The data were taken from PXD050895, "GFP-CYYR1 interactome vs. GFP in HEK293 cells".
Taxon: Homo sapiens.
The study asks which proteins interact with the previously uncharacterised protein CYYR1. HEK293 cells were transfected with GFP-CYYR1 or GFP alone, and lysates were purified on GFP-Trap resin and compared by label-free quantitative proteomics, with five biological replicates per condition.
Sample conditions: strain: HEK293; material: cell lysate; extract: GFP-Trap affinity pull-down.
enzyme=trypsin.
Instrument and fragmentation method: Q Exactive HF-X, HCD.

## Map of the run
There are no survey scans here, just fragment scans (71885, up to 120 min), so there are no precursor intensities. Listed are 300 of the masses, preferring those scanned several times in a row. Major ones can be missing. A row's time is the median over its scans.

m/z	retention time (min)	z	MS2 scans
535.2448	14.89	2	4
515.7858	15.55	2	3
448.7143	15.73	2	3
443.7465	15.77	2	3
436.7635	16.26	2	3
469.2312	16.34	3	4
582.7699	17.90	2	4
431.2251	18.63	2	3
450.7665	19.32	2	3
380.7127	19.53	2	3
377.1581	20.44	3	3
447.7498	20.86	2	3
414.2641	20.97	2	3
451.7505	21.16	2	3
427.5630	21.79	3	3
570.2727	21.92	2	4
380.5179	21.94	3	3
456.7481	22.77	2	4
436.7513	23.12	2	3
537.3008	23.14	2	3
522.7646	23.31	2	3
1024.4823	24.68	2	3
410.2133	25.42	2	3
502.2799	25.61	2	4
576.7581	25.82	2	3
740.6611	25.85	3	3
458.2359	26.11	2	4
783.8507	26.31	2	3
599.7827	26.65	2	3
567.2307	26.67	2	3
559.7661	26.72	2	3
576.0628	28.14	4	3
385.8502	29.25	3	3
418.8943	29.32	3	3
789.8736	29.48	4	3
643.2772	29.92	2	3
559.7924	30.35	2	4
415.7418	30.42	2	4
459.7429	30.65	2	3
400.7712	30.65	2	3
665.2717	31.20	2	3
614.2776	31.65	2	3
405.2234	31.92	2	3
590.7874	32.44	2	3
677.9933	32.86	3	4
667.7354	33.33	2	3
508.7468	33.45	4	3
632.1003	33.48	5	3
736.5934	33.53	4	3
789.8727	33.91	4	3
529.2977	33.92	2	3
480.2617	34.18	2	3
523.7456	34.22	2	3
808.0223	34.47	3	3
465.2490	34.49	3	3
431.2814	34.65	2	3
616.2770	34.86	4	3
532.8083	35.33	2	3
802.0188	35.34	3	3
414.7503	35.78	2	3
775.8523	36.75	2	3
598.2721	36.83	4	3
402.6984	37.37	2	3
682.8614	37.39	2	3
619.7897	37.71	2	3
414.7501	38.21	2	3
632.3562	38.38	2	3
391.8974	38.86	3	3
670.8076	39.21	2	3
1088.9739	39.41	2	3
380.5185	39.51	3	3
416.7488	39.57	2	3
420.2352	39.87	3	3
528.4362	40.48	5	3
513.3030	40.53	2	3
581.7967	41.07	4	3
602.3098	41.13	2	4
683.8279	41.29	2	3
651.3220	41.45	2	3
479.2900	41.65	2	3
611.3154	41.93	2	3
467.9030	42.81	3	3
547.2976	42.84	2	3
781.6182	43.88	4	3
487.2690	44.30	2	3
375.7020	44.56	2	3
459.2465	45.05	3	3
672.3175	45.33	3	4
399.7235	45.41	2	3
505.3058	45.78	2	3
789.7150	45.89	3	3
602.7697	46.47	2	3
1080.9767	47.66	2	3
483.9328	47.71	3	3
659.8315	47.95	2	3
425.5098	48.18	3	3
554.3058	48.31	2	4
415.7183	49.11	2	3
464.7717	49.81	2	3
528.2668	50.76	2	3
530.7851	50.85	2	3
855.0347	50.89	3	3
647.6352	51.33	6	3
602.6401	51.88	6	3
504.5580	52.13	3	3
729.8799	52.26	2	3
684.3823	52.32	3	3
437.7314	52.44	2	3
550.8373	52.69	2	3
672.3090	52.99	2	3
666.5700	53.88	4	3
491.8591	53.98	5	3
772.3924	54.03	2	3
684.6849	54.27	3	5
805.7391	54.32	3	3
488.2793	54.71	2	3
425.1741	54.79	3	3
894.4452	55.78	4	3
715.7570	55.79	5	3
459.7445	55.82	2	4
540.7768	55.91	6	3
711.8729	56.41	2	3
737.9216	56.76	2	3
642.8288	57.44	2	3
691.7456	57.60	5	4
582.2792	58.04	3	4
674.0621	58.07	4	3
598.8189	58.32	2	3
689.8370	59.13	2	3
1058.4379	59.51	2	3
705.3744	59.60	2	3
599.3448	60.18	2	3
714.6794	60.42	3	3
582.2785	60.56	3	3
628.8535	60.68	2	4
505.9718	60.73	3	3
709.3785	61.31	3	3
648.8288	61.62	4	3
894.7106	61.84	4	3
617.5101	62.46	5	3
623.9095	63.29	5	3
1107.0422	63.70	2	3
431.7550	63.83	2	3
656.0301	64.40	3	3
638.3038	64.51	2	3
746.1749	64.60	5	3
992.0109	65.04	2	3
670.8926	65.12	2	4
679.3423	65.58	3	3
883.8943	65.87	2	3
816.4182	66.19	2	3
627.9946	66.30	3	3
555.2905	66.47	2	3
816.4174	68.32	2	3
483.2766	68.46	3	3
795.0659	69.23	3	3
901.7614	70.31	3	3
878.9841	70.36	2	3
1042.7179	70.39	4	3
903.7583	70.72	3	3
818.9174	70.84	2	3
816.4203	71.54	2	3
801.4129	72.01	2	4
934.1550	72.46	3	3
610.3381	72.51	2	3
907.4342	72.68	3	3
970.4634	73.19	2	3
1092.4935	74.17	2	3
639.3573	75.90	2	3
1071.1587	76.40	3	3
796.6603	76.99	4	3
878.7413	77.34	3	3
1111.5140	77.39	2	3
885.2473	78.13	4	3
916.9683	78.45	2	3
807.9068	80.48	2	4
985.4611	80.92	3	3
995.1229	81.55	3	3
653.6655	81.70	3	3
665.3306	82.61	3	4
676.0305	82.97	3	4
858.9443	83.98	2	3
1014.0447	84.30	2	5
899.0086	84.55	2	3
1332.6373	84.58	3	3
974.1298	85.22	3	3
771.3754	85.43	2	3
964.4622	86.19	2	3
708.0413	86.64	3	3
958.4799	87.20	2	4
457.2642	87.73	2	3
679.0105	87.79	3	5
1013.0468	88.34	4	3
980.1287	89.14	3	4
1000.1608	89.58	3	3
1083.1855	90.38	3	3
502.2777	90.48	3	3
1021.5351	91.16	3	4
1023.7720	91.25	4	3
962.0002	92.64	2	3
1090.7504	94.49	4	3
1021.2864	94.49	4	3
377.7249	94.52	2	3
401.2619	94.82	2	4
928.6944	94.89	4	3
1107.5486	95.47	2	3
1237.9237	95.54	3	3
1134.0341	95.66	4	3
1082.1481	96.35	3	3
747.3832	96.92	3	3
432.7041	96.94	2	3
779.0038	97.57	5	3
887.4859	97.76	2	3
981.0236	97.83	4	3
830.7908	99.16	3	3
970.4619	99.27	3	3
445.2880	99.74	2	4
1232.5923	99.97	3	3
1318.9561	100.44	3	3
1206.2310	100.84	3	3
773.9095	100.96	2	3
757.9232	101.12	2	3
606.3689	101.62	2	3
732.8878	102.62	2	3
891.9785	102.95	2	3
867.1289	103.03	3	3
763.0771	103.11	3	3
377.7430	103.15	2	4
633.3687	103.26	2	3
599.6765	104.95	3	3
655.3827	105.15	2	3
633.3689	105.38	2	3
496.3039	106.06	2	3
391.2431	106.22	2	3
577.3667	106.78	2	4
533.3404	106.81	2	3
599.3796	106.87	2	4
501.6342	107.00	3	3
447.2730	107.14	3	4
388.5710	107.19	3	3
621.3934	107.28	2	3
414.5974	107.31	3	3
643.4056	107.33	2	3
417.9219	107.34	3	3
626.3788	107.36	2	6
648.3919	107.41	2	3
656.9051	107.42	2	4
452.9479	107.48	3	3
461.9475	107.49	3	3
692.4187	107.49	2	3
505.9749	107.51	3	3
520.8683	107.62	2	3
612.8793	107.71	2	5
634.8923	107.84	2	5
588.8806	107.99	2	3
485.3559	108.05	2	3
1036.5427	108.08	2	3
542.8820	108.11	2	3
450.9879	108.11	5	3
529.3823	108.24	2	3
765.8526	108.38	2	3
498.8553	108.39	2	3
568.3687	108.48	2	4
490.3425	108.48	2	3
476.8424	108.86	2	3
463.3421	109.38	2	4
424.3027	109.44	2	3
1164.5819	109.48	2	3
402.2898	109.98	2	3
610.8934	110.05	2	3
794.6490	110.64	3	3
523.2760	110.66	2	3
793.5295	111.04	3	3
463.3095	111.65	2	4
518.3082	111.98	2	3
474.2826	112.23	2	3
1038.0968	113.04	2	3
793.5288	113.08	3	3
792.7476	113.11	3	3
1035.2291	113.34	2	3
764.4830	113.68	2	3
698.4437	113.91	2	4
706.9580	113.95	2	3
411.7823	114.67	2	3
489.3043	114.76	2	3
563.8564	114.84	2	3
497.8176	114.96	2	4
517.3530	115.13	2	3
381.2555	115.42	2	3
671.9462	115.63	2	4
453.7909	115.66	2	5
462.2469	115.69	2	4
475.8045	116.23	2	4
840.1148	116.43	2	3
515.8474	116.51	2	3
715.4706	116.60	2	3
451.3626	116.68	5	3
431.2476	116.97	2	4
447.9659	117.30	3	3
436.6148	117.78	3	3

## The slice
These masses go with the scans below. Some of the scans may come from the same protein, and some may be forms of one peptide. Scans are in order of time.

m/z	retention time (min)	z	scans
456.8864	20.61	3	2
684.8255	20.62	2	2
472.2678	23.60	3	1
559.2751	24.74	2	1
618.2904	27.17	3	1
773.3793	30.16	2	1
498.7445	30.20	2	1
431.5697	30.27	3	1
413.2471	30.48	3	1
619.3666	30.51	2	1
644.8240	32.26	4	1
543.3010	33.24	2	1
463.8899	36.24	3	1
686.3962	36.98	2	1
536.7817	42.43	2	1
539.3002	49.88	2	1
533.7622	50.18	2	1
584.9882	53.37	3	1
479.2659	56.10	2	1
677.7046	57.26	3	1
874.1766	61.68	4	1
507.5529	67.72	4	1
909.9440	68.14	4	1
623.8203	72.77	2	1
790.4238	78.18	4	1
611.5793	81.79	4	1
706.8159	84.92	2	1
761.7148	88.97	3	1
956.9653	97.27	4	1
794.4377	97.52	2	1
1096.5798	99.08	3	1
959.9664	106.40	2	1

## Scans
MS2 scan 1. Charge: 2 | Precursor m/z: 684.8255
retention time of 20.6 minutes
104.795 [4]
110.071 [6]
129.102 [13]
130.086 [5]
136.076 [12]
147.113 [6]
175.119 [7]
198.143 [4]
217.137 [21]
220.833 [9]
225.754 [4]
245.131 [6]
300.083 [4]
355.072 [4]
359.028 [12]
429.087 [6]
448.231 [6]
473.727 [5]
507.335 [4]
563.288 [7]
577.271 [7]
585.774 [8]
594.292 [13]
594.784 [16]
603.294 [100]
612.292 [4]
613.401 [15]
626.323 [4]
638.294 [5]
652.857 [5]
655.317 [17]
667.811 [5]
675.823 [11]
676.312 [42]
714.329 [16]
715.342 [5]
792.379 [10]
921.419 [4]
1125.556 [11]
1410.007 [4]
What it could be:
1) GAYREHPYGRY (90%)
Protein: KH domain-containing, RNA-binding, signal transduction-associated protein 1 (KHDRBS1, Q07666)
Peaks accounted for: 110.071 H immonium | 136.076 Y immonium | 448.231 b4 | 577.271 b5 | 585.774 b10-NH3++ | 594.292 b10++ | 612.292 y9-NH3++ | 638.294 y5-NH3 | 655.317 y5 | 675.823 precursor-H2O++ | 676.312 precursor-NH3++ | 714.329 b6 | 792.379 y6 | 921.419 y7

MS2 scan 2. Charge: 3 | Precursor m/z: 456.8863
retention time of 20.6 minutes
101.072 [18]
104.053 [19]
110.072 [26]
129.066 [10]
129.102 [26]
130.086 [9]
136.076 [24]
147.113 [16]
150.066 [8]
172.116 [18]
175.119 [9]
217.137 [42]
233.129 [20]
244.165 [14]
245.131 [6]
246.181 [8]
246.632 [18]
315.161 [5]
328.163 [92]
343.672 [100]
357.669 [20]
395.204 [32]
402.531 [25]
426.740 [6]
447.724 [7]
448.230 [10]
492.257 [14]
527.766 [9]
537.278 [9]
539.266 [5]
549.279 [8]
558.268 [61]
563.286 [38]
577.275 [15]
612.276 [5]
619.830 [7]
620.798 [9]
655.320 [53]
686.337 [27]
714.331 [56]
Same neutral mass as scan 1, in a different charge state and at about the same time. Recurring here: scan 1's b4, b5, b6 and y5.
What it could be:
1) GAYREHPYGRY (99%)
Protein: KH domain-containing, RNA-binding, signal transduction-associated protein 1 (KHDRBS1, Q07666)
Peaks accounted for: 101.072 a2 | 110.072 H immonium | 129.066 b2 | 136.076 Y immonium | 328.163 y5++ | 357.669 b6++ | 395.204 y3 | 448.230 b4 | 539.266 y8++ | 549.279 a5 | 558.268 y4 | 577.275 b5 | 620.798 y9++ | 655.320 y5 | 686.337 a6 | 714.331 b6

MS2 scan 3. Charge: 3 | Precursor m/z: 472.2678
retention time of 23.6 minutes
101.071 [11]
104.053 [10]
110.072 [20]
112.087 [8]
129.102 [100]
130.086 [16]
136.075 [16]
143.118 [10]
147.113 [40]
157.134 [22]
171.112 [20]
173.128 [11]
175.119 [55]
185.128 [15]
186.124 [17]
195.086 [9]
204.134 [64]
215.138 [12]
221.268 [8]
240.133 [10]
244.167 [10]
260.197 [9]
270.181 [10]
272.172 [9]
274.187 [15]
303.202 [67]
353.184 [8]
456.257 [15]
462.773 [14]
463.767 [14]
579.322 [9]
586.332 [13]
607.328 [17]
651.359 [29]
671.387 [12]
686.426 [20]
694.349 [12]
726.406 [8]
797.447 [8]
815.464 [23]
What it could be:
1) IAQDKLNDIKEK (90%)
Protein: DNA repair protein RAD50 (RAD50, Q92878)
Peaks accounted for: 101.071 Q immonium | 129.102 y1-H2O | 130.086 y1-NH3 | 147.113 y1 | 157.134 a2 | 185.128 b2 | 607.328 y10-NH3++ | 651.359 y11++

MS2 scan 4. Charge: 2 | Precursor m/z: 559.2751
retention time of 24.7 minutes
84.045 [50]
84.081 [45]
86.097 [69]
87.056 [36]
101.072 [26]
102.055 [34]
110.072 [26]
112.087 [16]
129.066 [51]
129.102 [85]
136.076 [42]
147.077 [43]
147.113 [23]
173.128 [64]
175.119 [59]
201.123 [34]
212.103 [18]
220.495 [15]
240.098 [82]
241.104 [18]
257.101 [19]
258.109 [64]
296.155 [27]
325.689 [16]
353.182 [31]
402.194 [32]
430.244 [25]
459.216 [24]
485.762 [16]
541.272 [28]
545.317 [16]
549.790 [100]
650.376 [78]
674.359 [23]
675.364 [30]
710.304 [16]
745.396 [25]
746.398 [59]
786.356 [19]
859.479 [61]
What it could be:
1) SLNPDEMRR (99%)
Protein: Importin subunit alpha-5 (KPNA1, P52294)
Peaks accounted for: 84.045 E-H2O immonium | 86.097 L/I immonium | 87.056 N immonium | 102.055 E immonium | 112.087 R-NH3 immonium | 173.128 a2 | 175.119 y1 | 201.123 b2 | 296.155 y4++ | 402.194 y6++ | 459.216 y7++ | 786.356 y6-NH3

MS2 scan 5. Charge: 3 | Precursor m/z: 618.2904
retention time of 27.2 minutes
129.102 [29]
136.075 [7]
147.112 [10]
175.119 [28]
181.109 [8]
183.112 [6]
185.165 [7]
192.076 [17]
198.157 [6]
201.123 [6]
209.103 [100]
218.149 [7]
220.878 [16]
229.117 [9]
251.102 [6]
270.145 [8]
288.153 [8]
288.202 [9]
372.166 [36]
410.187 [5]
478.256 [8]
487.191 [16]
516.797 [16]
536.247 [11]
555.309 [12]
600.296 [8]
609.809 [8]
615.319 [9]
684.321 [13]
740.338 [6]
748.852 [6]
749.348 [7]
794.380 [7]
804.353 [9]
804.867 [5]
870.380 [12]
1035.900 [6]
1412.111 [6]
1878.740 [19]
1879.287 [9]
What it could be:
1) LDQEMEQLNHHTTTR (99%)
Protein: DNA repair protein RAD50 (RAD50, Q92878)
Peaks accounted for: 175.119 y1 | 201.123 a2 | 229.117 b2 | 478.256 y4 | 609.809 y10-H2O++ | 615.319 y5 | 684.321 y11++ | 740.338 y12-NH3++ | 748.852 y12++ | 749.348 y12++ M+1 | 804.353 y13-NH3++ | 870.380 y14++

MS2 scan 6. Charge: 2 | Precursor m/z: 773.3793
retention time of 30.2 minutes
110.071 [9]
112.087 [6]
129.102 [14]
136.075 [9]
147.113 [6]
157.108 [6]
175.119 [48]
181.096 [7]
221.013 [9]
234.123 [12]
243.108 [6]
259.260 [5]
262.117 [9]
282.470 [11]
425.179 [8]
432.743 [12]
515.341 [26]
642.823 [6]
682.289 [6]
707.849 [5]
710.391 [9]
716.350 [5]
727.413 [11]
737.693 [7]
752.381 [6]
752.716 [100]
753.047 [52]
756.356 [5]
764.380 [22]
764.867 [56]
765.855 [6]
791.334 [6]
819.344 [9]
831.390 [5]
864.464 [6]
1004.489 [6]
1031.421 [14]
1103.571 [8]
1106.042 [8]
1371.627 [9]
What it could be:
1) NFYQEHPDLARR (99%)
Protein: Probable ATP-dependent RNA helicase DDX5 (DDX5, P17844)
Peaks accounted for: 110.071 H immonium | 112.087 R-NH3 immonium | 136.075 Y immonium | 157.108 y1-H2O | 175.119 y1 | 234.123 a2 | 262.117 b2 | 425.179 b3 | 432.743 y7++ | 515.341 y4 | 642.823 y10++ | 682.289 b5 | 707.849 y11-NH3++ | 710.391 y6-NH3 | 716.350 y11++ | 727.413 y6 | 764.380 precursor-H2O++ | 764.867 precursor-NH3++ | 819.344 b6 | 864.464 y7 | 1031.421 b8 | 1103.571 y9-H2O | 1371.627 b11

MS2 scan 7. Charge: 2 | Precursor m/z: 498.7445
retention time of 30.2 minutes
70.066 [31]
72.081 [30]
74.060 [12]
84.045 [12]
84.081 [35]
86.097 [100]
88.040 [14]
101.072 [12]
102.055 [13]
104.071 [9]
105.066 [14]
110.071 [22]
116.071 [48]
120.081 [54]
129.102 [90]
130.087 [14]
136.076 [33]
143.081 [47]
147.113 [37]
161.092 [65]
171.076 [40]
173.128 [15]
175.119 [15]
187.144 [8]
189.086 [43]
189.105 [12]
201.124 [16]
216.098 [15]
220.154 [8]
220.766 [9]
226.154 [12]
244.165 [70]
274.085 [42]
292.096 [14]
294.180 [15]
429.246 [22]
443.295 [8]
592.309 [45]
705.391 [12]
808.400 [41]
What it could be:
1) STCIYGGAPK (99%)
Protein: Probable ATP-dependent RNA helicase DDX5 (DDX5, P17844) (or a close relative)
Peaks accounted for: 70.066 P immonium | 74.060 T immonium | 84.081 K-NH3 immonium | 86.097 L/I immonium | 129.102 y1-H2O | 130.087 y1-NH3 | 136.076 Y immonium | 147.113 y1 | 161.092 a2 | 171.076 b2-H2O | 189.086 b2 | 226.154 y2-H2O | 244.165 y2 | 274.085 b3-H2O | 292.096 b3 | 429.246 y5 | 592.309 y6 | 705.391 y7 | 808.400 y8

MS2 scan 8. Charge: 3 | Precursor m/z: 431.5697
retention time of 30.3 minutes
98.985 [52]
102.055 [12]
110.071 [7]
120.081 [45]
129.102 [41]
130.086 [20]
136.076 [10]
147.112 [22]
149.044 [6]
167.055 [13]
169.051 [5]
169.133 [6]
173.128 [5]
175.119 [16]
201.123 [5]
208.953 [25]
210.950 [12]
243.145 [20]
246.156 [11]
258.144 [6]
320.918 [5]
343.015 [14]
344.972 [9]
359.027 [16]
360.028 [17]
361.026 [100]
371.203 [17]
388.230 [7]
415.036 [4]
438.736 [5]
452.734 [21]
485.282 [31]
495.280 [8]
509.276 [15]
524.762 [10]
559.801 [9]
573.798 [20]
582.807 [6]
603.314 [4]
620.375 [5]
What it could be:
1) RRGLEEYLEK (90%)
Protein: Sorting nexin-27 (SNX27, Q96L92)
Peaks accounted for: 102.055 E immonium | 129.102 y1-H2O | 130.086 y1-NH3 | 136.076 Y immonium | 147.112 y1 | 258.144 y2-H2O | 371.203 b6++ | 452.734 b7++ | 509.276 b8++ | 573.798 b9++

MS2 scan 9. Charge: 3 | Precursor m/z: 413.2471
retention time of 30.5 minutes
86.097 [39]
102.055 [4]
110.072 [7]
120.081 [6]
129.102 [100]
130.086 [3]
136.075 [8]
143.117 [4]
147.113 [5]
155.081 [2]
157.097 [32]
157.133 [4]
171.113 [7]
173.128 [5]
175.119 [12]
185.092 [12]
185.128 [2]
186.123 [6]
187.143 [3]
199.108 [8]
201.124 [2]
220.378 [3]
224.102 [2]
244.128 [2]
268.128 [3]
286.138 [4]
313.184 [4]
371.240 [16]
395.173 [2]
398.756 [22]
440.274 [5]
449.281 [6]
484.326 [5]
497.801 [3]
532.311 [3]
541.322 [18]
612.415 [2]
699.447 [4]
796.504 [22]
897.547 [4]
What it could be:
1) GVSPTPSKIPVR (99%)
Protein: Tastin (TROAP, Q12815)
Peaks accounted for: 86.097 L/I immonium | 129.102 a2 | 157.097 b2 | 171.113 internal-PT-CO | 175.119 y1 | 185.092 internal-SP | 186.123 y3++ | 199.108 internal-PT | 244.128 b3 | 268.128 internal-SPT-H2O | 286.138 internal-SPT | 313.184 internal-PSK | 371.240 y3 | 398.756 y7++ | 440.274 y8-H2O++ | 449.281 y8++ | 484.326 y4 | 497.801 y9++ | 532.311 b11++ | 541.322 y10++ | 612.415 y5 | 699.447 y6 | 796.504 y7 | 897.547 y8

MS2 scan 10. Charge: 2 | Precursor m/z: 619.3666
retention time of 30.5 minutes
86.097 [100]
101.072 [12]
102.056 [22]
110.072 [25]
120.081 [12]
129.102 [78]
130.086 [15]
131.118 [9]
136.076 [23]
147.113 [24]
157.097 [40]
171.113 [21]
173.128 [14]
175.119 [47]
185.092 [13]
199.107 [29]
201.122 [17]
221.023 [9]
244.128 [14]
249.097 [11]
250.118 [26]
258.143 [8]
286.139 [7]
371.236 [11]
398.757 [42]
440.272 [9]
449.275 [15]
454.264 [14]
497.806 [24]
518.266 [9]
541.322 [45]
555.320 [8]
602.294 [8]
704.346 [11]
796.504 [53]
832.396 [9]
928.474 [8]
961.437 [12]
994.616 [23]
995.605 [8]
Same neutral mass as scan 9, at another charge and at about the same time. Shared peaks include scan 9's b3, y1, y3, y7, y7++, y8++, y9++ and y10++.
What it could be:
1) GVSPTPSKIPVR (99%)
Protein: Tastin (TROAP, Q12815)
Peaks accounted for: 86.097 L/I immonium | 129.102 a2 | 157.097 b2 | 171.113 internal-PT-CO | 175.119 y1 | 185.092 internal-SP | 199.107 internal-PT | 244.128 b3 | 286.139 internal-SPT | 371.236 y3 | 398.757 y7++ | 440.272 y8-H2O++ | 449.275 y8++ | 497.806 y9++ | 541.322 y10++ | 796.504 y7 | 994.616 y9

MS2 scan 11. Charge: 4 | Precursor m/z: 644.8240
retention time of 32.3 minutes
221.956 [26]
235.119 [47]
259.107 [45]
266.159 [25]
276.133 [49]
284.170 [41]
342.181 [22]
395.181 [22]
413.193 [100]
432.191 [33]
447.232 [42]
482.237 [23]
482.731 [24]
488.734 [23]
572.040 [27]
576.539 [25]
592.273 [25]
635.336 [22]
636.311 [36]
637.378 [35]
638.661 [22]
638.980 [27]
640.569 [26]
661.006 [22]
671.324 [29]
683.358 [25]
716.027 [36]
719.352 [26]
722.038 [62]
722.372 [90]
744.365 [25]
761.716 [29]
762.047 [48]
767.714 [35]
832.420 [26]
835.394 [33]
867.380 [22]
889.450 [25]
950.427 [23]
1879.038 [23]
What it could be:
1) FQHPSHELLKENGFTQHVYHK (90%)
Protein: La-related protein 1 (LARP1, Q6PKG0)
Peaks accounted for: 235.119 internal-HP | 259.107 b2-NH3 | 266.159 y2-H2O | 276.133 b2 | 284.170 y2 | 342.181 y5++ | 395.181 b3-H2O | 413.193 b3 | 432.191 b7++ | 447.232 y3 | 488.734 b8++ | 640.569 precursor-NH3++++ | 671.324 y11-H2O++ | 683.358 y5 | 722.038 y18+++ | 722.372 y18+++ M+1 | 744.365 y12++ | 767.714 y19+++

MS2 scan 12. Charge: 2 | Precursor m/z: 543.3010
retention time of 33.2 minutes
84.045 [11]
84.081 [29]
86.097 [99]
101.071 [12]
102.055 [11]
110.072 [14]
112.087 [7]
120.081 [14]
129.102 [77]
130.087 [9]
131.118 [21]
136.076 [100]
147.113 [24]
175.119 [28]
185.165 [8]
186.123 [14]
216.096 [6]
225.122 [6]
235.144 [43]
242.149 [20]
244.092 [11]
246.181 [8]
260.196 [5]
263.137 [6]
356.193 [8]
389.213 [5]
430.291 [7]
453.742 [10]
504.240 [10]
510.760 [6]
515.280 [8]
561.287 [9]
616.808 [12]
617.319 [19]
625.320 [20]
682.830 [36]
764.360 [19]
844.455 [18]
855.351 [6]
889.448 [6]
What it could be:
1) LQNIIDNQK (99%)
Protein: Kinetochore protein NDC80 homolog (NDC80, O14777)
Peaks accounted for: 84.045 Q-NH3 immonium | 84.081 K-NH3 immonium | 86.097 L/I immonium | 101.071 Q immonium | 129.102 y1-H2O | 130.087 y1-NH3 | 147.113 y1 | 225.122 b2-NH3 | 242.149 b2 | 356.193 b3 | 389.213 y3 | 504.240 y4 | 617.319 y5 | 844.455 y7

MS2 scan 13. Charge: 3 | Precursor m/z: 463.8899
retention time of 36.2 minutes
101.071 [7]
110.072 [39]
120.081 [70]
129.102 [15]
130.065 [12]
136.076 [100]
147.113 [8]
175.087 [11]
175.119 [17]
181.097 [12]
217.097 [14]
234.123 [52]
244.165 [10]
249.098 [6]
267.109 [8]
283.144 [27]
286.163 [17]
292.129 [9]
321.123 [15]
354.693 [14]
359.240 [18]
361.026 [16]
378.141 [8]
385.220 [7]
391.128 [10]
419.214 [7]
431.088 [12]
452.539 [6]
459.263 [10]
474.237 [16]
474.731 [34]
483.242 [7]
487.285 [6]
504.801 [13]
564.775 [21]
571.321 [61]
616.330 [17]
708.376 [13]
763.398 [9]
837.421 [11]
Relative to scan 6, the neutral mass is about 156.10 Da lighter. Recurring here: that scan's y1. Moved by the same mass, divided by the ion's charge: scan 6's y4 to 359.240 (y3 here), y6 to 571.321 (y5 here), y7 to 708.376 (y6 here), y7++ to 354.693 (y6++ here), y10++ to 564.775 (y9++ here).
What it could be:
1) NFYQEHPDLAR (99%)
Protein: Probable ATP-dependent RNA helicase DDX5 (DDX5, P17844)
Peaks accounted for: 101.071 Q immonium | 110.072 H immonium | 120.081 F immonium | 136.076 Y immonium | 175.119 y1 | 234.123 a2 | 249.098 internal-EH-H2O | 267.109 internal-EH | 286.163 y5++ | 292.129 internal-YQ | 354.693 y6++ | 359.240 y3 | 419.214 y7++ | 474.237 y8-H2O++ | 474.731 y8-NH3++ | 483.242 y8++ | 564.775 y9++ | 571.321 y5 | 708.376 y6 | 837.421 y7

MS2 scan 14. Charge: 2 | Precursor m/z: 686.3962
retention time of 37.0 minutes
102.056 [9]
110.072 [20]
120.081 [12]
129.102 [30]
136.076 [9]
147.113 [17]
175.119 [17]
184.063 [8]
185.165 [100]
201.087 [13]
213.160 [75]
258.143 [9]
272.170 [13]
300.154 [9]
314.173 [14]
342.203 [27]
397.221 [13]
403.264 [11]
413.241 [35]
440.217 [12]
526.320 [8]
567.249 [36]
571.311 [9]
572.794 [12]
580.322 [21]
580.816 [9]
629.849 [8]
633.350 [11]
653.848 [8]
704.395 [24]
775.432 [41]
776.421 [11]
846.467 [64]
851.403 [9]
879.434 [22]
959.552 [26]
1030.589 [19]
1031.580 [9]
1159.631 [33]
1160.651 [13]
What it could be:
1) LVEALAAATEKQK (99%)
Protein: Tudor-interacting repair regulator protein (NUDT16L1, Q9BRJ7)
Peaks accounted for: 102.056 E immonium | 129.102 y1-H2O | 147.113 y1 | 185.165 a2 | 201.087 internal-EA | 213.160 b2 | 258.143 y2-NH3 | 300.154 internal-VEA | 314.173 internal-EAL | 342.203 b3 | 403.264 y3 | 413.241 b4 | 526.320 b5 | 571.311 y11-H2O++ | 580.322 y11++ | 629.849 y12++ | 704.395 y6 | 775.432 y7 | 846.467 y8 | 959.552 y9 | 1030.589 y10 | 1159.631 y11

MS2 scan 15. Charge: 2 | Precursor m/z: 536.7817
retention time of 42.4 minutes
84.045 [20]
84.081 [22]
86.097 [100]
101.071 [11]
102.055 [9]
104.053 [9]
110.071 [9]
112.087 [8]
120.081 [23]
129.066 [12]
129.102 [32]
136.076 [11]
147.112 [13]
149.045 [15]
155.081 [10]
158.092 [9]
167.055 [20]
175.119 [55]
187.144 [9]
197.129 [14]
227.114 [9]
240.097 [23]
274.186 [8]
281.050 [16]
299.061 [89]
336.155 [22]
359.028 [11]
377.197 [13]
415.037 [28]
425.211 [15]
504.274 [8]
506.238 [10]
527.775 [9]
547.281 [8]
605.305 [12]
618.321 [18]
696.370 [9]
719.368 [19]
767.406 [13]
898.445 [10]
What it could be:
1) (pyro)-QISRVEAMR (99%)
Protein: Tudor-interacting repair regulator protein (NUDT16L1, Q9BRJ7)
Peaks accounted for: 84.045 a1 | 86.097 L/I immonium | 101.071 Q immonium | 102.055 E immonium | 104.053 M immonium | 112.087 R-NH3 immonium | 158.092 y1-NH3 | 175.119 y1 | 197.129 a2 | 377.197 y3 | 506.238 y4 | 527.775 precursor-H2O++ | 605.305 y5 | 696.370 b6 | 767.406 b7 | 898.445 b8

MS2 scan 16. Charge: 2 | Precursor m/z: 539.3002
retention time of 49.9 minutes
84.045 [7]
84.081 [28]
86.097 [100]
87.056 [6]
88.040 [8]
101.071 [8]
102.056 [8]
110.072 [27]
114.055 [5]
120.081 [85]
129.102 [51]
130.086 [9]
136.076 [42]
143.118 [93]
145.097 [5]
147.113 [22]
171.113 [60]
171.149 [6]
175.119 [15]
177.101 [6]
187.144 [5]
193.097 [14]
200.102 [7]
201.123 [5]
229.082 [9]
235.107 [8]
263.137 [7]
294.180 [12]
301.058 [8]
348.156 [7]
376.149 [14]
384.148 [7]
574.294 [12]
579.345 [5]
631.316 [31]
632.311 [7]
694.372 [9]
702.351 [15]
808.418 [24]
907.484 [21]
What it could be:
1) AVVNDATIFK (99%)
Protein: Cullin-5 (CUL5, Q93034)
Peaks accounted for: 84.081 K-NH3 immonium | 86.097 L/I immonium | 87.056 N immonium | 88.040 D immonium | 120.081 F immonium | 129.102 y1-H2O | 130.086 y1-NH3 | 143.118 a2 | 147.113 y1 | 171.113 b2 | 294.180 y2 | 579.345 y5 | 694.372 y6 | 808.418 y7 | 907.484 y8

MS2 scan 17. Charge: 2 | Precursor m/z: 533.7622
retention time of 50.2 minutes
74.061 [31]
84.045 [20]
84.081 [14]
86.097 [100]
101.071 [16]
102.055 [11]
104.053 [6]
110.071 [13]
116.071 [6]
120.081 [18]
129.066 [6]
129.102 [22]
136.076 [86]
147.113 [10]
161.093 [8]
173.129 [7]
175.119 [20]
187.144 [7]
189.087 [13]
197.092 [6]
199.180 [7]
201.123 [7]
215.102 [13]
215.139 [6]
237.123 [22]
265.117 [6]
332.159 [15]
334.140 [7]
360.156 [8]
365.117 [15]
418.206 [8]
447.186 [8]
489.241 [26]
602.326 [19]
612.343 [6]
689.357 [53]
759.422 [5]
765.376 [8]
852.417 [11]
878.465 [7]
What it could be:
1) (ac)-ATYSLANER (99%)
Protein: Mediator of RNA polymerase II transcription subunit 11 (MED11, Q9P086)
Peaks accounted for: 74.061 T immonium | 84.045 E-H2O immonium | 86.097 L/I immonium | 102.055 E immonium | 136.076 Y immonium | 173.129 internal-SL-CO | 175.119 y1 | 197.092 b2-H2O | 201.123 internal-SL | 215.102 b2 | 237.123 internal-TY-CO | 265.117 internal-TY | 360.156 b3-H2O | 418.206 y3 | 447.186 b4-H2O | 489.241 y4 | 602.326 y5 | 689.357 y6 | 852.417 y7

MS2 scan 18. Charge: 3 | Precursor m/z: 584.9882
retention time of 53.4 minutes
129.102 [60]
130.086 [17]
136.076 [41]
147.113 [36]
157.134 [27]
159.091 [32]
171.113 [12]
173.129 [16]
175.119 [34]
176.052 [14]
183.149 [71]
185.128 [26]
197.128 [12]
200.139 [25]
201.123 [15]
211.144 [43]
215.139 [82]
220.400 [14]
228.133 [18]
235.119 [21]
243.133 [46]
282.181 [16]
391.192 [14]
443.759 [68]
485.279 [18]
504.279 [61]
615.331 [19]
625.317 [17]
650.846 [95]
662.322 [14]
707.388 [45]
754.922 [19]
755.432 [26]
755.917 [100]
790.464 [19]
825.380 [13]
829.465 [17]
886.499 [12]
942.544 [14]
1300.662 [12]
What it could be:
1) LEPLAEVDLRPQSSAK (90%)
Protein: Tubulin-specific chaperone cofactor E-like protein (TBCEL, Q5QJ74)
Peaks accounted for: 129.102 y1-H2O | 130.086 y1-NH3 | 147.113 y1 | 157.134 internal-LA-CO | 183.149 internal-PL-CO | 185.128 internal-LA | 200.139 y2-H2O | 201.123 y2-NH3 | 211.144 internal-PL | 215.139 a2 | 243.133 b2 | 282.181 internal-PLA | 443.759 y8++ | 504.279 y14+++ | 615.331 y11++ | 625.317 internal-PLAEVD | 650.846 y12++ | 707.388 y13++ | 755.917 y14++ | 886.499 y8 | 1300.662 y12

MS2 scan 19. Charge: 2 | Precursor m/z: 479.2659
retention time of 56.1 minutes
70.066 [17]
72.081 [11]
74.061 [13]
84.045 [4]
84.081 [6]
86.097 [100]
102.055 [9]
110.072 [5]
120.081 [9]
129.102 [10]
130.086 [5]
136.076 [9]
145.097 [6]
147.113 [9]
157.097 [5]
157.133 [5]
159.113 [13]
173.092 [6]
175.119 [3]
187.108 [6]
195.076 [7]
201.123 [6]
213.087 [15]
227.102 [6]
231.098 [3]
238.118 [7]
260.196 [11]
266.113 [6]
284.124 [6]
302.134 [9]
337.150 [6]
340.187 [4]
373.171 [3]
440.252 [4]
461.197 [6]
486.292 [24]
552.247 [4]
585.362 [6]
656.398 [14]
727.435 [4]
What it could be:
1) (ac)-STAAVPELK (99%)
Protein: Tudor-interacting repair regulator protein (NUDT16L1, Q9BRJ7)
Peaks accounted for: 70.066 P immonium | 72.081 V immonium | 74.061 T immonium | 84.045 E-H2O immonium | 84.081 K-NH3 immonium | 86.097 L/I immonium | 102.055 a1 | 129.102 y1-H2O | 130.086 y1-NH3 | 145.097 internal-TA-CO | 147.113 y1 | 173.092 internal-TA | 213.087 b2-H2O | 227.102 internal-PE | 231.098 b2 | 260.196 y2 | 284.124 b3-H2O | 302.134 b3 | 340.187 internal-PEL | 373.171 b4 | 486.292 y4 | 585.362 y5 | 656.398 y6 | 727.435 y7

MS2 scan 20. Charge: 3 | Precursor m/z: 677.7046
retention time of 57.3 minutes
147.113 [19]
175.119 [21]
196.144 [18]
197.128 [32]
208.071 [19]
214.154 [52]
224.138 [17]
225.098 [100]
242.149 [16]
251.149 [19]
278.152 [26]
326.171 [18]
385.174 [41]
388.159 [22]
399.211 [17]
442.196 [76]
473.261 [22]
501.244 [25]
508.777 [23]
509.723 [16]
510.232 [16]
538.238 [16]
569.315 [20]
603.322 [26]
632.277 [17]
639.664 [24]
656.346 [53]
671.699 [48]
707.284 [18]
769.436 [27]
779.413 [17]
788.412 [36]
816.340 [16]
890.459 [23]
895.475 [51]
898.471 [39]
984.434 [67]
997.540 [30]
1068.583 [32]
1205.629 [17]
What it could be:
1) QLTLEQLHAVEISAVHSR (99%)
Protein: Tudor-interacting repair regulator protein (NUDT16L1, Q9BRJ7)
Peaks accounted for: 175.119 y1 | 214.154 a2 | 224.138 b2-H2O | 242.149 b2 | 251.149 internal-LH | 326.171 b3-NH3 | 399.211 y3 | 473.261 b8-H2O++ | 508.777 b9-H2O++ | 569.315 y5 | 603.322 y11++ | 656.346 y6 | 671.699 precursor-H2O+++ | 769.436 y7 | 779.413 y14-H2O++ | 788.412 y14++ | 895.475 y16++ | 898.471 y8 | 997.540 y9 | 1068.583 y10 | 1205.629 y11
Likely interfering peptide: SHYLMHNYPAFMMEMK [z=3] - 147.113 y1 | 225.098 b2 | 278.152 y2 | 388.159 b3 | 501.244 b4 | 538.238 y4 | 816.340 y6 | 984.434 y8

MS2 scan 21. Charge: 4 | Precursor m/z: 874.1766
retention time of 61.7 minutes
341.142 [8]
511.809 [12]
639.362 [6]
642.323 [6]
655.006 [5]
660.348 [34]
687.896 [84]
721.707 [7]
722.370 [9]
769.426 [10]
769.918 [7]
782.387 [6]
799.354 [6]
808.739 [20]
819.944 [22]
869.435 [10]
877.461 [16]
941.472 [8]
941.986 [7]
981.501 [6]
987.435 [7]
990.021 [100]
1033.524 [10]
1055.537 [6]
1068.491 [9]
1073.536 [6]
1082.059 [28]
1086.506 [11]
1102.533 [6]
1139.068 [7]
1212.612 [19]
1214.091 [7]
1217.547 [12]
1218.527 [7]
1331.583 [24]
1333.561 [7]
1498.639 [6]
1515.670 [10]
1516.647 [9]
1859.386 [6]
What it could be:
1) TSSDSALHTSVMNPSPQDTYPGPTPPSILPSRR (90%)
Protein: CREB-regulated transcription coactivator 2 (CRTC2, Q53ET0)
Peaks accounted for: 341.142 internal-PQD | 511.809 y9++ | 639.362 y12++ | 660.348 y18+++ | 687.896 y13++ | 721.707 y20+++ | 769.426 y14++ | 799.354 b8 | 819.944 y15++ | 877.461 y16++ | 981.501 y18-NH3++ | 987.435 b10 | 990.021 y18++ | 1033.524 y19++ | 1068.491 b11-H2O | 1073.536 y30+++ | 1082.059 y20++ | 1086.506 b11 | 1102.533 y31+++ | 1139.068 y21++ | 1217.547 b12 | 1331.583 b13 | 1498.639 b15-NH3 | 1515.670 b15

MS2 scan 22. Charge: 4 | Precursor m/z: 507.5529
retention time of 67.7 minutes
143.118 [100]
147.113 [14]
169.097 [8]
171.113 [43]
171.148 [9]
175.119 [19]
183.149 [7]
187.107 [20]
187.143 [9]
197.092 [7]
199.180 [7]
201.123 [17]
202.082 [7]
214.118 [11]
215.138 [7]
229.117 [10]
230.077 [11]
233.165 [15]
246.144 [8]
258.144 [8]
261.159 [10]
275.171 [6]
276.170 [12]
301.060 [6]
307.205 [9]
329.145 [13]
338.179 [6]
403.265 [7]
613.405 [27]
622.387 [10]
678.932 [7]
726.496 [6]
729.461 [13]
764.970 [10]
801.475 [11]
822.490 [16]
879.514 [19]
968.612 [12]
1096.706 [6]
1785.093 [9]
What it could be:
1) AVVNDATIFKLELPLKQK (99%)
Protein: Cullin-5 (CUL5, Q93034)
Peaks accounted for: 143.118 a2 | 147.113 y1 | 171.113 b2 | 187.143 internal-TI-CO | 202.082 internal-ND-CO | 214.118 internal-VN | 215.138 internal-TI | 230.077 internal-ND | 233.165 internal-IF-CO | 258.144 y2-NH3 | 261.159 internal-IF | 275.171 y2 | 276.170 internal-FK | 307.205 y5++ | 329.145 internal-VND | 403.265 y3 | 613.405 y5 | 622.387 y10++ | 678.932 y11++ | 726.496 y6 | 729.461 y12++ | 764.970 y13++ | 822.490 y14++ | 879.514 y15++ | 968.612 y8 | 1096.706 y9

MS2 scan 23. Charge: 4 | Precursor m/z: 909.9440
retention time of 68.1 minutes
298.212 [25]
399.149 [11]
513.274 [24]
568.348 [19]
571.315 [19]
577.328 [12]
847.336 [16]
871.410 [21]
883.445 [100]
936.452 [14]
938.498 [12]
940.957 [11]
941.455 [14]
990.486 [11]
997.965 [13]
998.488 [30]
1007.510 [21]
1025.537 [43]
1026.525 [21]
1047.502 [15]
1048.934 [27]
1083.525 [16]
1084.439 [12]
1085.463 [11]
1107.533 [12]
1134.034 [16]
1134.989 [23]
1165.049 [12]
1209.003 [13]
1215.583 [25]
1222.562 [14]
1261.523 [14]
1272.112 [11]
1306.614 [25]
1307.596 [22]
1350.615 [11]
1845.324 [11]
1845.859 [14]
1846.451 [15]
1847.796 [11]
What it could be:
1) RKPSVPDSASPADDSFVDPGERLYDLNMPAYVK (90%)
Protein: SH2/SH3 adapter protein NCK1 (NCK1, P16333)
Peaks accounted for: 399.149 internal-PADD | 513.274 b10++ | 568.348 b5 | 577.328 y5 | 871.410 y23+++ | 883.445 y15++ | 936.452 b18++ | 938.498 b9 | 940.957 y16++ | 941.455 y16++ M+1 | 990.486 y17++ | 1007.510 b10-H2O | 1025.537 b10 | 1107.533 y19++ | 1165.049 y20++ | 1222.562 y21++ | 1306.614 y23++

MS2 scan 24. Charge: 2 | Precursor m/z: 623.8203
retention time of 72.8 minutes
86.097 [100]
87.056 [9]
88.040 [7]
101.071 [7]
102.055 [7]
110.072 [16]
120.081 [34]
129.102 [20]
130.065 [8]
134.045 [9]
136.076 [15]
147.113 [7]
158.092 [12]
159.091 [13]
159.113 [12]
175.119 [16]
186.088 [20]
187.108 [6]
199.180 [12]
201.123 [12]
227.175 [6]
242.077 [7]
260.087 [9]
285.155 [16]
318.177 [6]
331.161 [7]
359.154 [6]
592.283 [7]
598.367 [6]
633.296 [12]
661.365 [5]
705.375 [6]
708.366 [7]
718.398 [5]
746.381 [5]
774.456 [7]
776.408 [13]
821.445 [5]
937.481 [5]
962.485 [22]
What it could be:
1) NAVWALSNLCR (99%)
Protein: Importin subunit alpha-5 (KPNA1, P52294) (or a close relative)
Peaks accounted for: 86.097 L/I immonium | 87.056 a1 | 158.092 a2 | 159.091 W immonium | 175.119 y1 | 186.088 b2 | 201.123 internal-LS | 285.155 b3 | 592.283 y5 | 705.375 y6 | 776.408 y7 | 962.485 y8

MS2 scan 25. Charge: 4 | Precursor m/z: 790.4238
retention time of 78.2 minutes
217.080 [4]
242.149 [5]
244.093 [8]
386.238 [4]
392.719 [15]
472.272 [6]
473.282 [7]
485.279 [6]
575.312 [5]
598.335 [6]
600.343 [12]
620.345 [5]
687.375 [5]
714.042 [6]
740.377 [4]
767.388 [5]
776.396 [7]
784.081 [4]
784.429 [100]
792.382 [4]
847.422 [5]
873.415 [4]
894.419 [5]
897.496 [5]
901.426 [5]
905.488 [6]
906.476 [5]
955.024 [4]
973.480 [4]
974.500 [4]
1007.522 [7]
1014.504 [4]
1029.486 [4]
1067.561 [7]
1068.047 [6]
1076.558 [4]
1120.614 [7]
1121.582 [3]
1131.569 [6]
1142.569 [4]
What it could be:
1) AFKEVFGDLLLTKPTEASADQLPSPSQLR (90%)
Protein: 1-phosphatidylinositol 4,5-bisphosphate phosphodiesterase gamma-2 (PLCG2, P16885)
Peaks accounted for: 242.149 internal-QL | 244.093 internal-DQ | 392.719 y7++ | 485.279 y4-H2O | 575.312 b5 | 600.343 y5 | 687.375 y6 | 784.429 y7 | 894.419 b8 | 1007.522 b9 | 1067.561 b20++ | 1120.614 b10 | 1131.569 b21++

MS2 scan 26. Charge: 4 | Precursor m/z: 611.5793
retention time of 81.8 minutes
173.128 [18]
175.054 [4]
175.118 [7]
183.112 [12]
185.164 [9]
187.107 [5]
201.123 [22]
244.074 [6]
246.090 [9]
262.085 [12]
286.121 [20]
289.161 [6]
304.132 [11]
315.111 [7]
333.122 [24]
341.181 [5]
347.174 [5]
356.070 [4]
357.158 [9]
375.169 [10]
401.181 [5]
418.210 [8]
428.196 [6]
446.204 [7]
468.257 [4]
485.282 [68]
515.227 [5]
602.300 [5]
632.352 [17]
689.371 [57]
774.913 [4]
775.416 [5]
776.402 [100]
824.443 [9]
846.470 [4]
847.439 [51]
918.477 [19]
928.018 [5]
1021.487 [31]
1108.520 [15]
What it could be:
1) VLNMMPEEKLVEALAAATEKQK (60%)
Protein: Tudor-interacting repair regulator protein (NUDT16L1, Q9BRJ7), if the peptide is right
Peaks accounted for: 185.164 a2 | 775.416 y7 | 846.470 y8 | 928.018 y17++

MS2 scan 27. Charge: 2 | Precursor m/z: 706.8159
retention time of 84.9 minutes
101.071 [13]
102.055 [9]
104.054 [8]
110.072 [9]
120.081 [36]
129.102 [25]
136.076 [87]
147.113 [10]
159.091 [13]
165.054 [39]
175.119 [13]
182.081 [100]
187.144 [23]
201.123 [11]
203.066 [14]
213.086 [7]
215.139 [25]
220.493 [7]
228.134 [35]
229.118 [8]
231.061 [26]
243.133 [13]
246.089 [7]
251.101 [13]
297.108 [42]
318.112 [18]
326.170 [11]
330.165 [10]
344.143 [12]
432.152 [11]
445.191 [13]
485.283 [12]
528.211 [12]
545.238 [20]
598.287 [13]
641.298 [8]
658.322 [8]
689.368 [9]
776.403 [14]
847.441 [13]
What it could be:
1) LNMGEIETLDDY (90%)
Protein: GRB10-interacting GYF protein 2 (GIGYF2, Q6Y7W6)
Peaks accounted for: 102.055 E immonium | 104.054 M immonium | 136.076 Y immonium | 182.081 y1 | 187.144 internal-TL-CO | 201.123 internal-LD-CO | 203.066 internal-DD-CO | 215.139 internal-TL | 228.134 b2 | 229.118 internal-LD | 231.061 internal-DD | 243.133 internal-EI | 246.089 internal-NM | 297.108 y2 | 318.112 internal-MGE | 330.165 internal-TLD | 344.143 internal-LDD | 432.152 internal-NMGE | 445.191 internal-TLDD | 528.211 b5-NH3 | 545.238 b5 | 641.298 b6-NH3 | 658.322 b6

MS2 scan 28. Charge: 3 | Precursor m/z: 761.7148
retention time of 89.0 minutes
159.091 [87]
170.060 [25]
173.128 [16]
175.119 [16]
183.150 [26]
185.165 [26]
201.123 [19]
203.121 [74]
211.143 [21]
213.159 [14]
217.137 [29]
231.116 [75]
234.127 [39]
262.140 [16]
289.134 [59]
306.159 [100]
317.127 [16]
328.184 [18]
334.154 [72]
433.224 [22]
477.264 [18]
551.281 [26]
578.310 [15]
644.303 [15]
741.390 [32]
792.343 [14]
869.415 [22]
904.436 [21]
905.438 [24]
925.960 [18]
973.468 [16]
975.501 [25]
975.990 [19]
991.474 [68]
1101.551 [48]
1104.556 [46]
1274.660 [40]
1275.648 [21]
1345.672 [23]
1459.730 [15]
What it could be:
1) WFVLDYNAGLLSYYTSKDK (99%)
Protein: Oxysterol-binding protein-related protein 9 (OSBPL9, Q96SU4)
Peaks accounted for: 159.091 W immonium | 173.128 internal-LS-CO | 185.165 internal-VL-CO | 201.123 internal-LS | 213.159 internal-VL | 262.140 y2 | 306.159 a2 | 328.184 internal-VLD | 334.154 b2 | 433.224 b3 | 477.264 y4 | 578.310 y5 | 741.390 y6 | 869.415 y15++ | 904.436 y7 | 905.438 y7 M+1 | 925.960 y16++ | 973.468 y8-H2O | 975.501 y17++ | 991.474 y8 | 1104.556 y9 | 1274.660 y11 | 1275.648 b11-NH3 | 1459.730 y13

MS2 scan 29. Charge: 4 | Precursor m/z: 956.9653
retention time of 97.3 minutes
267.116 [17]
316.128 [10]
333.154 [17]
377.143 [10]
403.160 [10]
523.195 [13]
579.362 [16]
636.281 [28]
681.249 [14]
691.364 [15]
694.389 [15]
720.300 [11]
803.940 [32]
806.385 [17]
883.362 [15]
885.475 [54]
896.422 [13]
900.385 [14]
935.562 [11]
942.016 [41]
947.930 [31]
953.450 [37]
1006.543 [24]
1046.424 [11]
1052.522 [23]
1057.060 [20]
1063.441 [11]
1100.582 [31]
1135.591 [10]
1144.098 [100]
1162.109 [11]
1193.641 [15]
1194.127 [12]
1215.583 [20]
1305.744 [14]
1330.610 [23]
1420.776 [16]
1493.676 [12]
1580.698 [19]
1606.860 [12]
What it could be:
1) YMNNITYYFDNVSSTELYSVDQELLKDYIKR (99%)
Protein: La-related protein 1 (LARP1, Q6PKG0)
Peaks accounted for: 267.116 a2 | 377.143 internal-FDN | 523.195 b4 | 579.362 y4 | 636.281 b5 | 694.389 y5 | 720.300 b6-NH3 | 803.940 y13++ | 883.362 b7-NH3 | 885.475 y14++ | 900.385 b7 | 935.562 y7 | 942.016 y15++ | 1006.543 y16++ | 1046.424 b8-NH3 | 1057.060 y17++ | 1063.441 b8 | 1100.582 y18++ | 1135.591 y19-NH3++ | 1144.098 y19++ | 1193.641 y20++ | 1305.744 y10 | 1420.776 y11 | 1606.860 y13

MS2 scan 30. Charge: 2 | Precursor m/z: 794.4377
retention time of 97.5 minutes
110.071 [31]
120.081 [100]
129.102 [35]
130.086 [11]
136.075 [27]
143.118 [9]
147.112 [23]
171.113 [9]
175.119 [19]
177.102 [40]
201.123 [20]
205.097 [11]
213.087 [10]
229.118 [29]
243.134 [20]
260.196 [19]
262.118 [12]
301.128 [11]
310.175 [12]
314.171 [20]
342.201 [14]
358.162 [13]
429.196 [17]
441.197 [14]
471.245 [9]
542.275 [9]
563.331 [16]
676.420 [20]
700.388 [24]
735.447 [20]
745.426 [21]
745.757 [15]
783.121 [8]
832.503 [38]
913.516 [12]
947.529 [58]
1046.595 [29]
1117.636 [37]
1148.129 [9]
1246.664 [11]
What it could be:
1) LDLEAVDGVIFQLR (99%)
Protein: Isoform 1 of Putative E3 ubiquitin-protein ligase UNKL (UNKL, Q9H9P5-1) (or a close relative)
Peaks accounted for: 120.081 F immonium | 143.118 internal-AV-CO | 171.113 internal-AV | 175.119 y1 | 201.123 a2 | 229.118 b2 | 243.134 internal-LE | 314.171 internal-LEA | 342.201 b3 | 358.162 internal-DLE | 429.196 internal-DLEA | 471.245 b4 | 542.275 b5 | 563.331 y4 | 676.420 y5 | 832.503 y7 | 947.529 y8 | 1046.595 y9 | 1117.636 y10 | 1246.664 y11

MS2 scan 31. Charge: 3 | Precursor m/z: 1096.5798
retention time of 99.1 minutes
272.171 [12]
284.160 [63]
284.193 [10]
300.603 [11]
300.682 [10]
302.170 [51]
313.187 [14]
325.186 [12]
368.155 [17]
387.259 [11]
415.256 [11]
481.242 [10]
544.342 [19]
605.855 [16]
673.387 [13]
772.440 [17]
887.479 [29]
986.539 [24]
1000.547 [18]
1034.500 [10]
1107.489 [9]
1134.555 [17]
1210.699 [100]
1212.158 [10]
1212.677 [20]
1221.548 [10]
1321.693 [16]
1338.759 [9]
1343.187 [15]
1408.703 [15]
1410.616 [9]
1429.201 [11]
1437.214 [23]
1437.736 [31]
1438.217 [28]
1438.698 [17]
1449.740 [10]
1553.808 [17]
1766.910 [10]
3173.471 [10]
What it could be:
1) TSLIGMFDSDVNKLNVSQQPLLDVEGNLIK (90%)
Protein: Mismatch repair endonuclease PMS2 (PMS2, P54278)
Peaks accounted for: 284.160 b3-H2O | 302.170 b3 | 387.259 a4 | 415.256 b4 | 544.342 y5 | 605.855 y11++ | 673.387 y6 | 887.479 y8 | 1210.699 y11 | 1212.158 y22++ | 1338.759 y12 | 1343.187 y24++

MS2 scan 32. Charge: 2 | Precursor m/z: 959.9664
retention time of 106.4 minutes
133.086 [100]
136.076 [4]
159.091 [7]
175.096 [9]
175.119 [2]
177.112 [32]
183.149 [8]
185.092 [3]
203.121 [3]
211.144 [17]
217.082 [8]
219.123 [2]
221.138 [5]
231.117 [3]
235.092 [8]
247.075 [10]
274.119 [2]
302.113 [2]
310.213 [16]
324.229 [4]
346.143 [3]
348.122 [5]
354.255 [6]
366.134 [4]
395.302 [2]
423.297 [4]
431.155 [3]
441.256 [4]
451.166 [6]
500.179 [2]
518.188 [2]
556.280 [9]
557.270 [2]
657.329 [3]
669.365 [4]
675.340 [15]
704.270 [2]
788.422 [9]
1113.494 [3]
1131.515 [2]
What it could be:
1) WDESWVQTVLPLVMDT (99%)
Protein: Chitobiosyldiphosphodolichol beta-mannosyltransferase (ALG1, Q9BT22)
Peaks accounted for: 159.091 W immonium | 217.082 y2-H2O | 235.092 y2 | 274.119 a2 | 302.113 b2 | 310.213 internal-VLP | 324.229 internal-LPL | 346.143 internal-VMD | 348.122 y3-H2O | 366.134 y3 | 423.297 internal-VLPL | 431.155 b3 | 441.256 internal-PLVM | 500.179 b4-H2O | 518.188 b4 | 556.280 internal-PLVMD | 657.329 y6-H2O | 675.340 y6 | 704.270 b5 | 788.422 y7 | 1113.494 b9-H2O | 1131.515 b9

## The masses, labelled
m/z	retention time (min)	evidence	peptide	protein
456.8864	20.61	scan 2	GAYREHPYGRY	KHDRBS1
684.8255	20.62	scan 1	GAYREHPYGRY	KHDRBS1
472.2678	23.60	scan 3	IAQDKLNDIKEK	RAD50
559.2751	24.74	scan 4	SLNPDEMRR	KPNA1
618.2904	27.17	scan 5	LDQEMEQLNHHTTTR	RAD50
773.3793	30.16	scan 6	NFYQEHPDLARR	DDX5
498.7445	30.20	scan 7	STCIYGGAPK	DDX5 (or a close relative)
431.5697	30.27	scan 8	RRGLEEYLEK	SNX27
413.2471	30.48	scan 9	GVSPTPSKIPVR	TROAP
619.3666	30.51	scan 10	GVSPTPSKIPVR	TROAP
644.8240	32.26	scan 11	FQHPSHELLKENGFTQHVYHK	LARP1
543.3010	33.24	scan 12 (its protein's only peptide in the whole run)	LQNIIDNQK	NDC80 (rests on one peptide)
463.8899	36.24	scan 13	NFYQEHPDLAR	DDX5
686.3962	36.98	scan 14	LVEALAAATEKQK	NUDT16L1
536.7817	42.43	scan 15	(pyro)-QISRVEAMR	NUDT16L1
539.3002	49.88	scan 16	AVVNDATIFK	CUL5
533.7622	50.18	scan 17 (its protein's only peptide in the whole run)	(ac)-ATYSLANER	MED11 (rests on one peptide)
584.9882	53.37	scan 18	LEPLAEVDLRPQSSAK	TBCEL
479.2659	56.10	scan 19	(ac)-STAAVPELK	NUDT16L1
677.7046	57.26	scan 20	QLTLEQLHAVEISAVHSR	NUDT16L1
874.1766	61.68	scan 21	TSSDSALHTSVMNPSPQDTYPGPTPPSILPSRR	CRTC2
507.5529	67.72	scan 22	AVVNDATIFKLELPLKQK	CUL5
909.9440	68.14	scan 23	RKPSVPDSASPADDSFVDPGERLYDLNMPAYVK	NCK1
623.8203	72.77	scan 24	NAVWALSNLCR	KPNA1 (or a close relative)
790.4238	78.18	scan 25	AFKEVFGDLLLTKPTEASADQLPSPSQLR	PLCG2
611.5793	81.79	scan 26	VLNMMPEEKLVEALAAATEKQK (uncertain)	NUDT16L1, if the peptide is right
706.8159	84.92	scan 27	LNMGEIETLDDY	GIGYF2
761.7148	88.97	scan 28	WFVLDYNAGLLSYYTSKDK	OSBPL9
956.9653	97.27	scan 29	YMNNITYYFDNVSSTELYSVDQELLKDYIKR	LARP1
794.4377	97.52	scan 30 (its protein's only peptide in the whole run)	LDLEAVDGVIFQLR	UNKL (or a close relative) (rests on one peptide)
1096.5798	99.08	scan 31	TSLIGMFDSDVNKLNVSQQPLLDVEGNLIK	PMS2
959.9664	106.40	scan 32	WDESWVQTVLPLVMDT	ALG1

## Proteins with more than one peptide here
- Scans 3 and 5: 2 peptides of DNA repair protein RAD50 (RAD50, Q92878). These scans cover residues 521-535 and 939-950 of its 1312 residues.
- Scans 4 and 24: 2 peptides of Importin subunit alpha-5 (KPNA1, P52294). These scans cover residues 18-26 and 231-241 of its 538 residues. 1 of the peptides could also come from a close relative.
- Scans 6, 7 and 13: 3 peptides of Probable ATP-dependent RNA helicase DDX5 (DDX5, P17844). These scans cover residues 57-68 and 198-207 of its 614 residues. 1 of the peptides could also come from a close relative.
- Scans 11 and 29: 2 peptides of La-related protein 1 (LARP1, Q6PKG0). These scans cover residues 379-409 and 872-892 of its 1096 residues.
- Scans 14, 15, 19 and 20: 4 peptides of Tudor-interacting repair regulator protein (NUDT16L1, Q9BRJ7). These scans cover residues 2-19, 116-133 and 188-200 of its 211 residues. Scan 26 may belong here too.
- Scans 16 and 22: 2 peptides of Cullin-5 (CUL5, Q93034). These scans cover residues 375-392 of its 780 residues.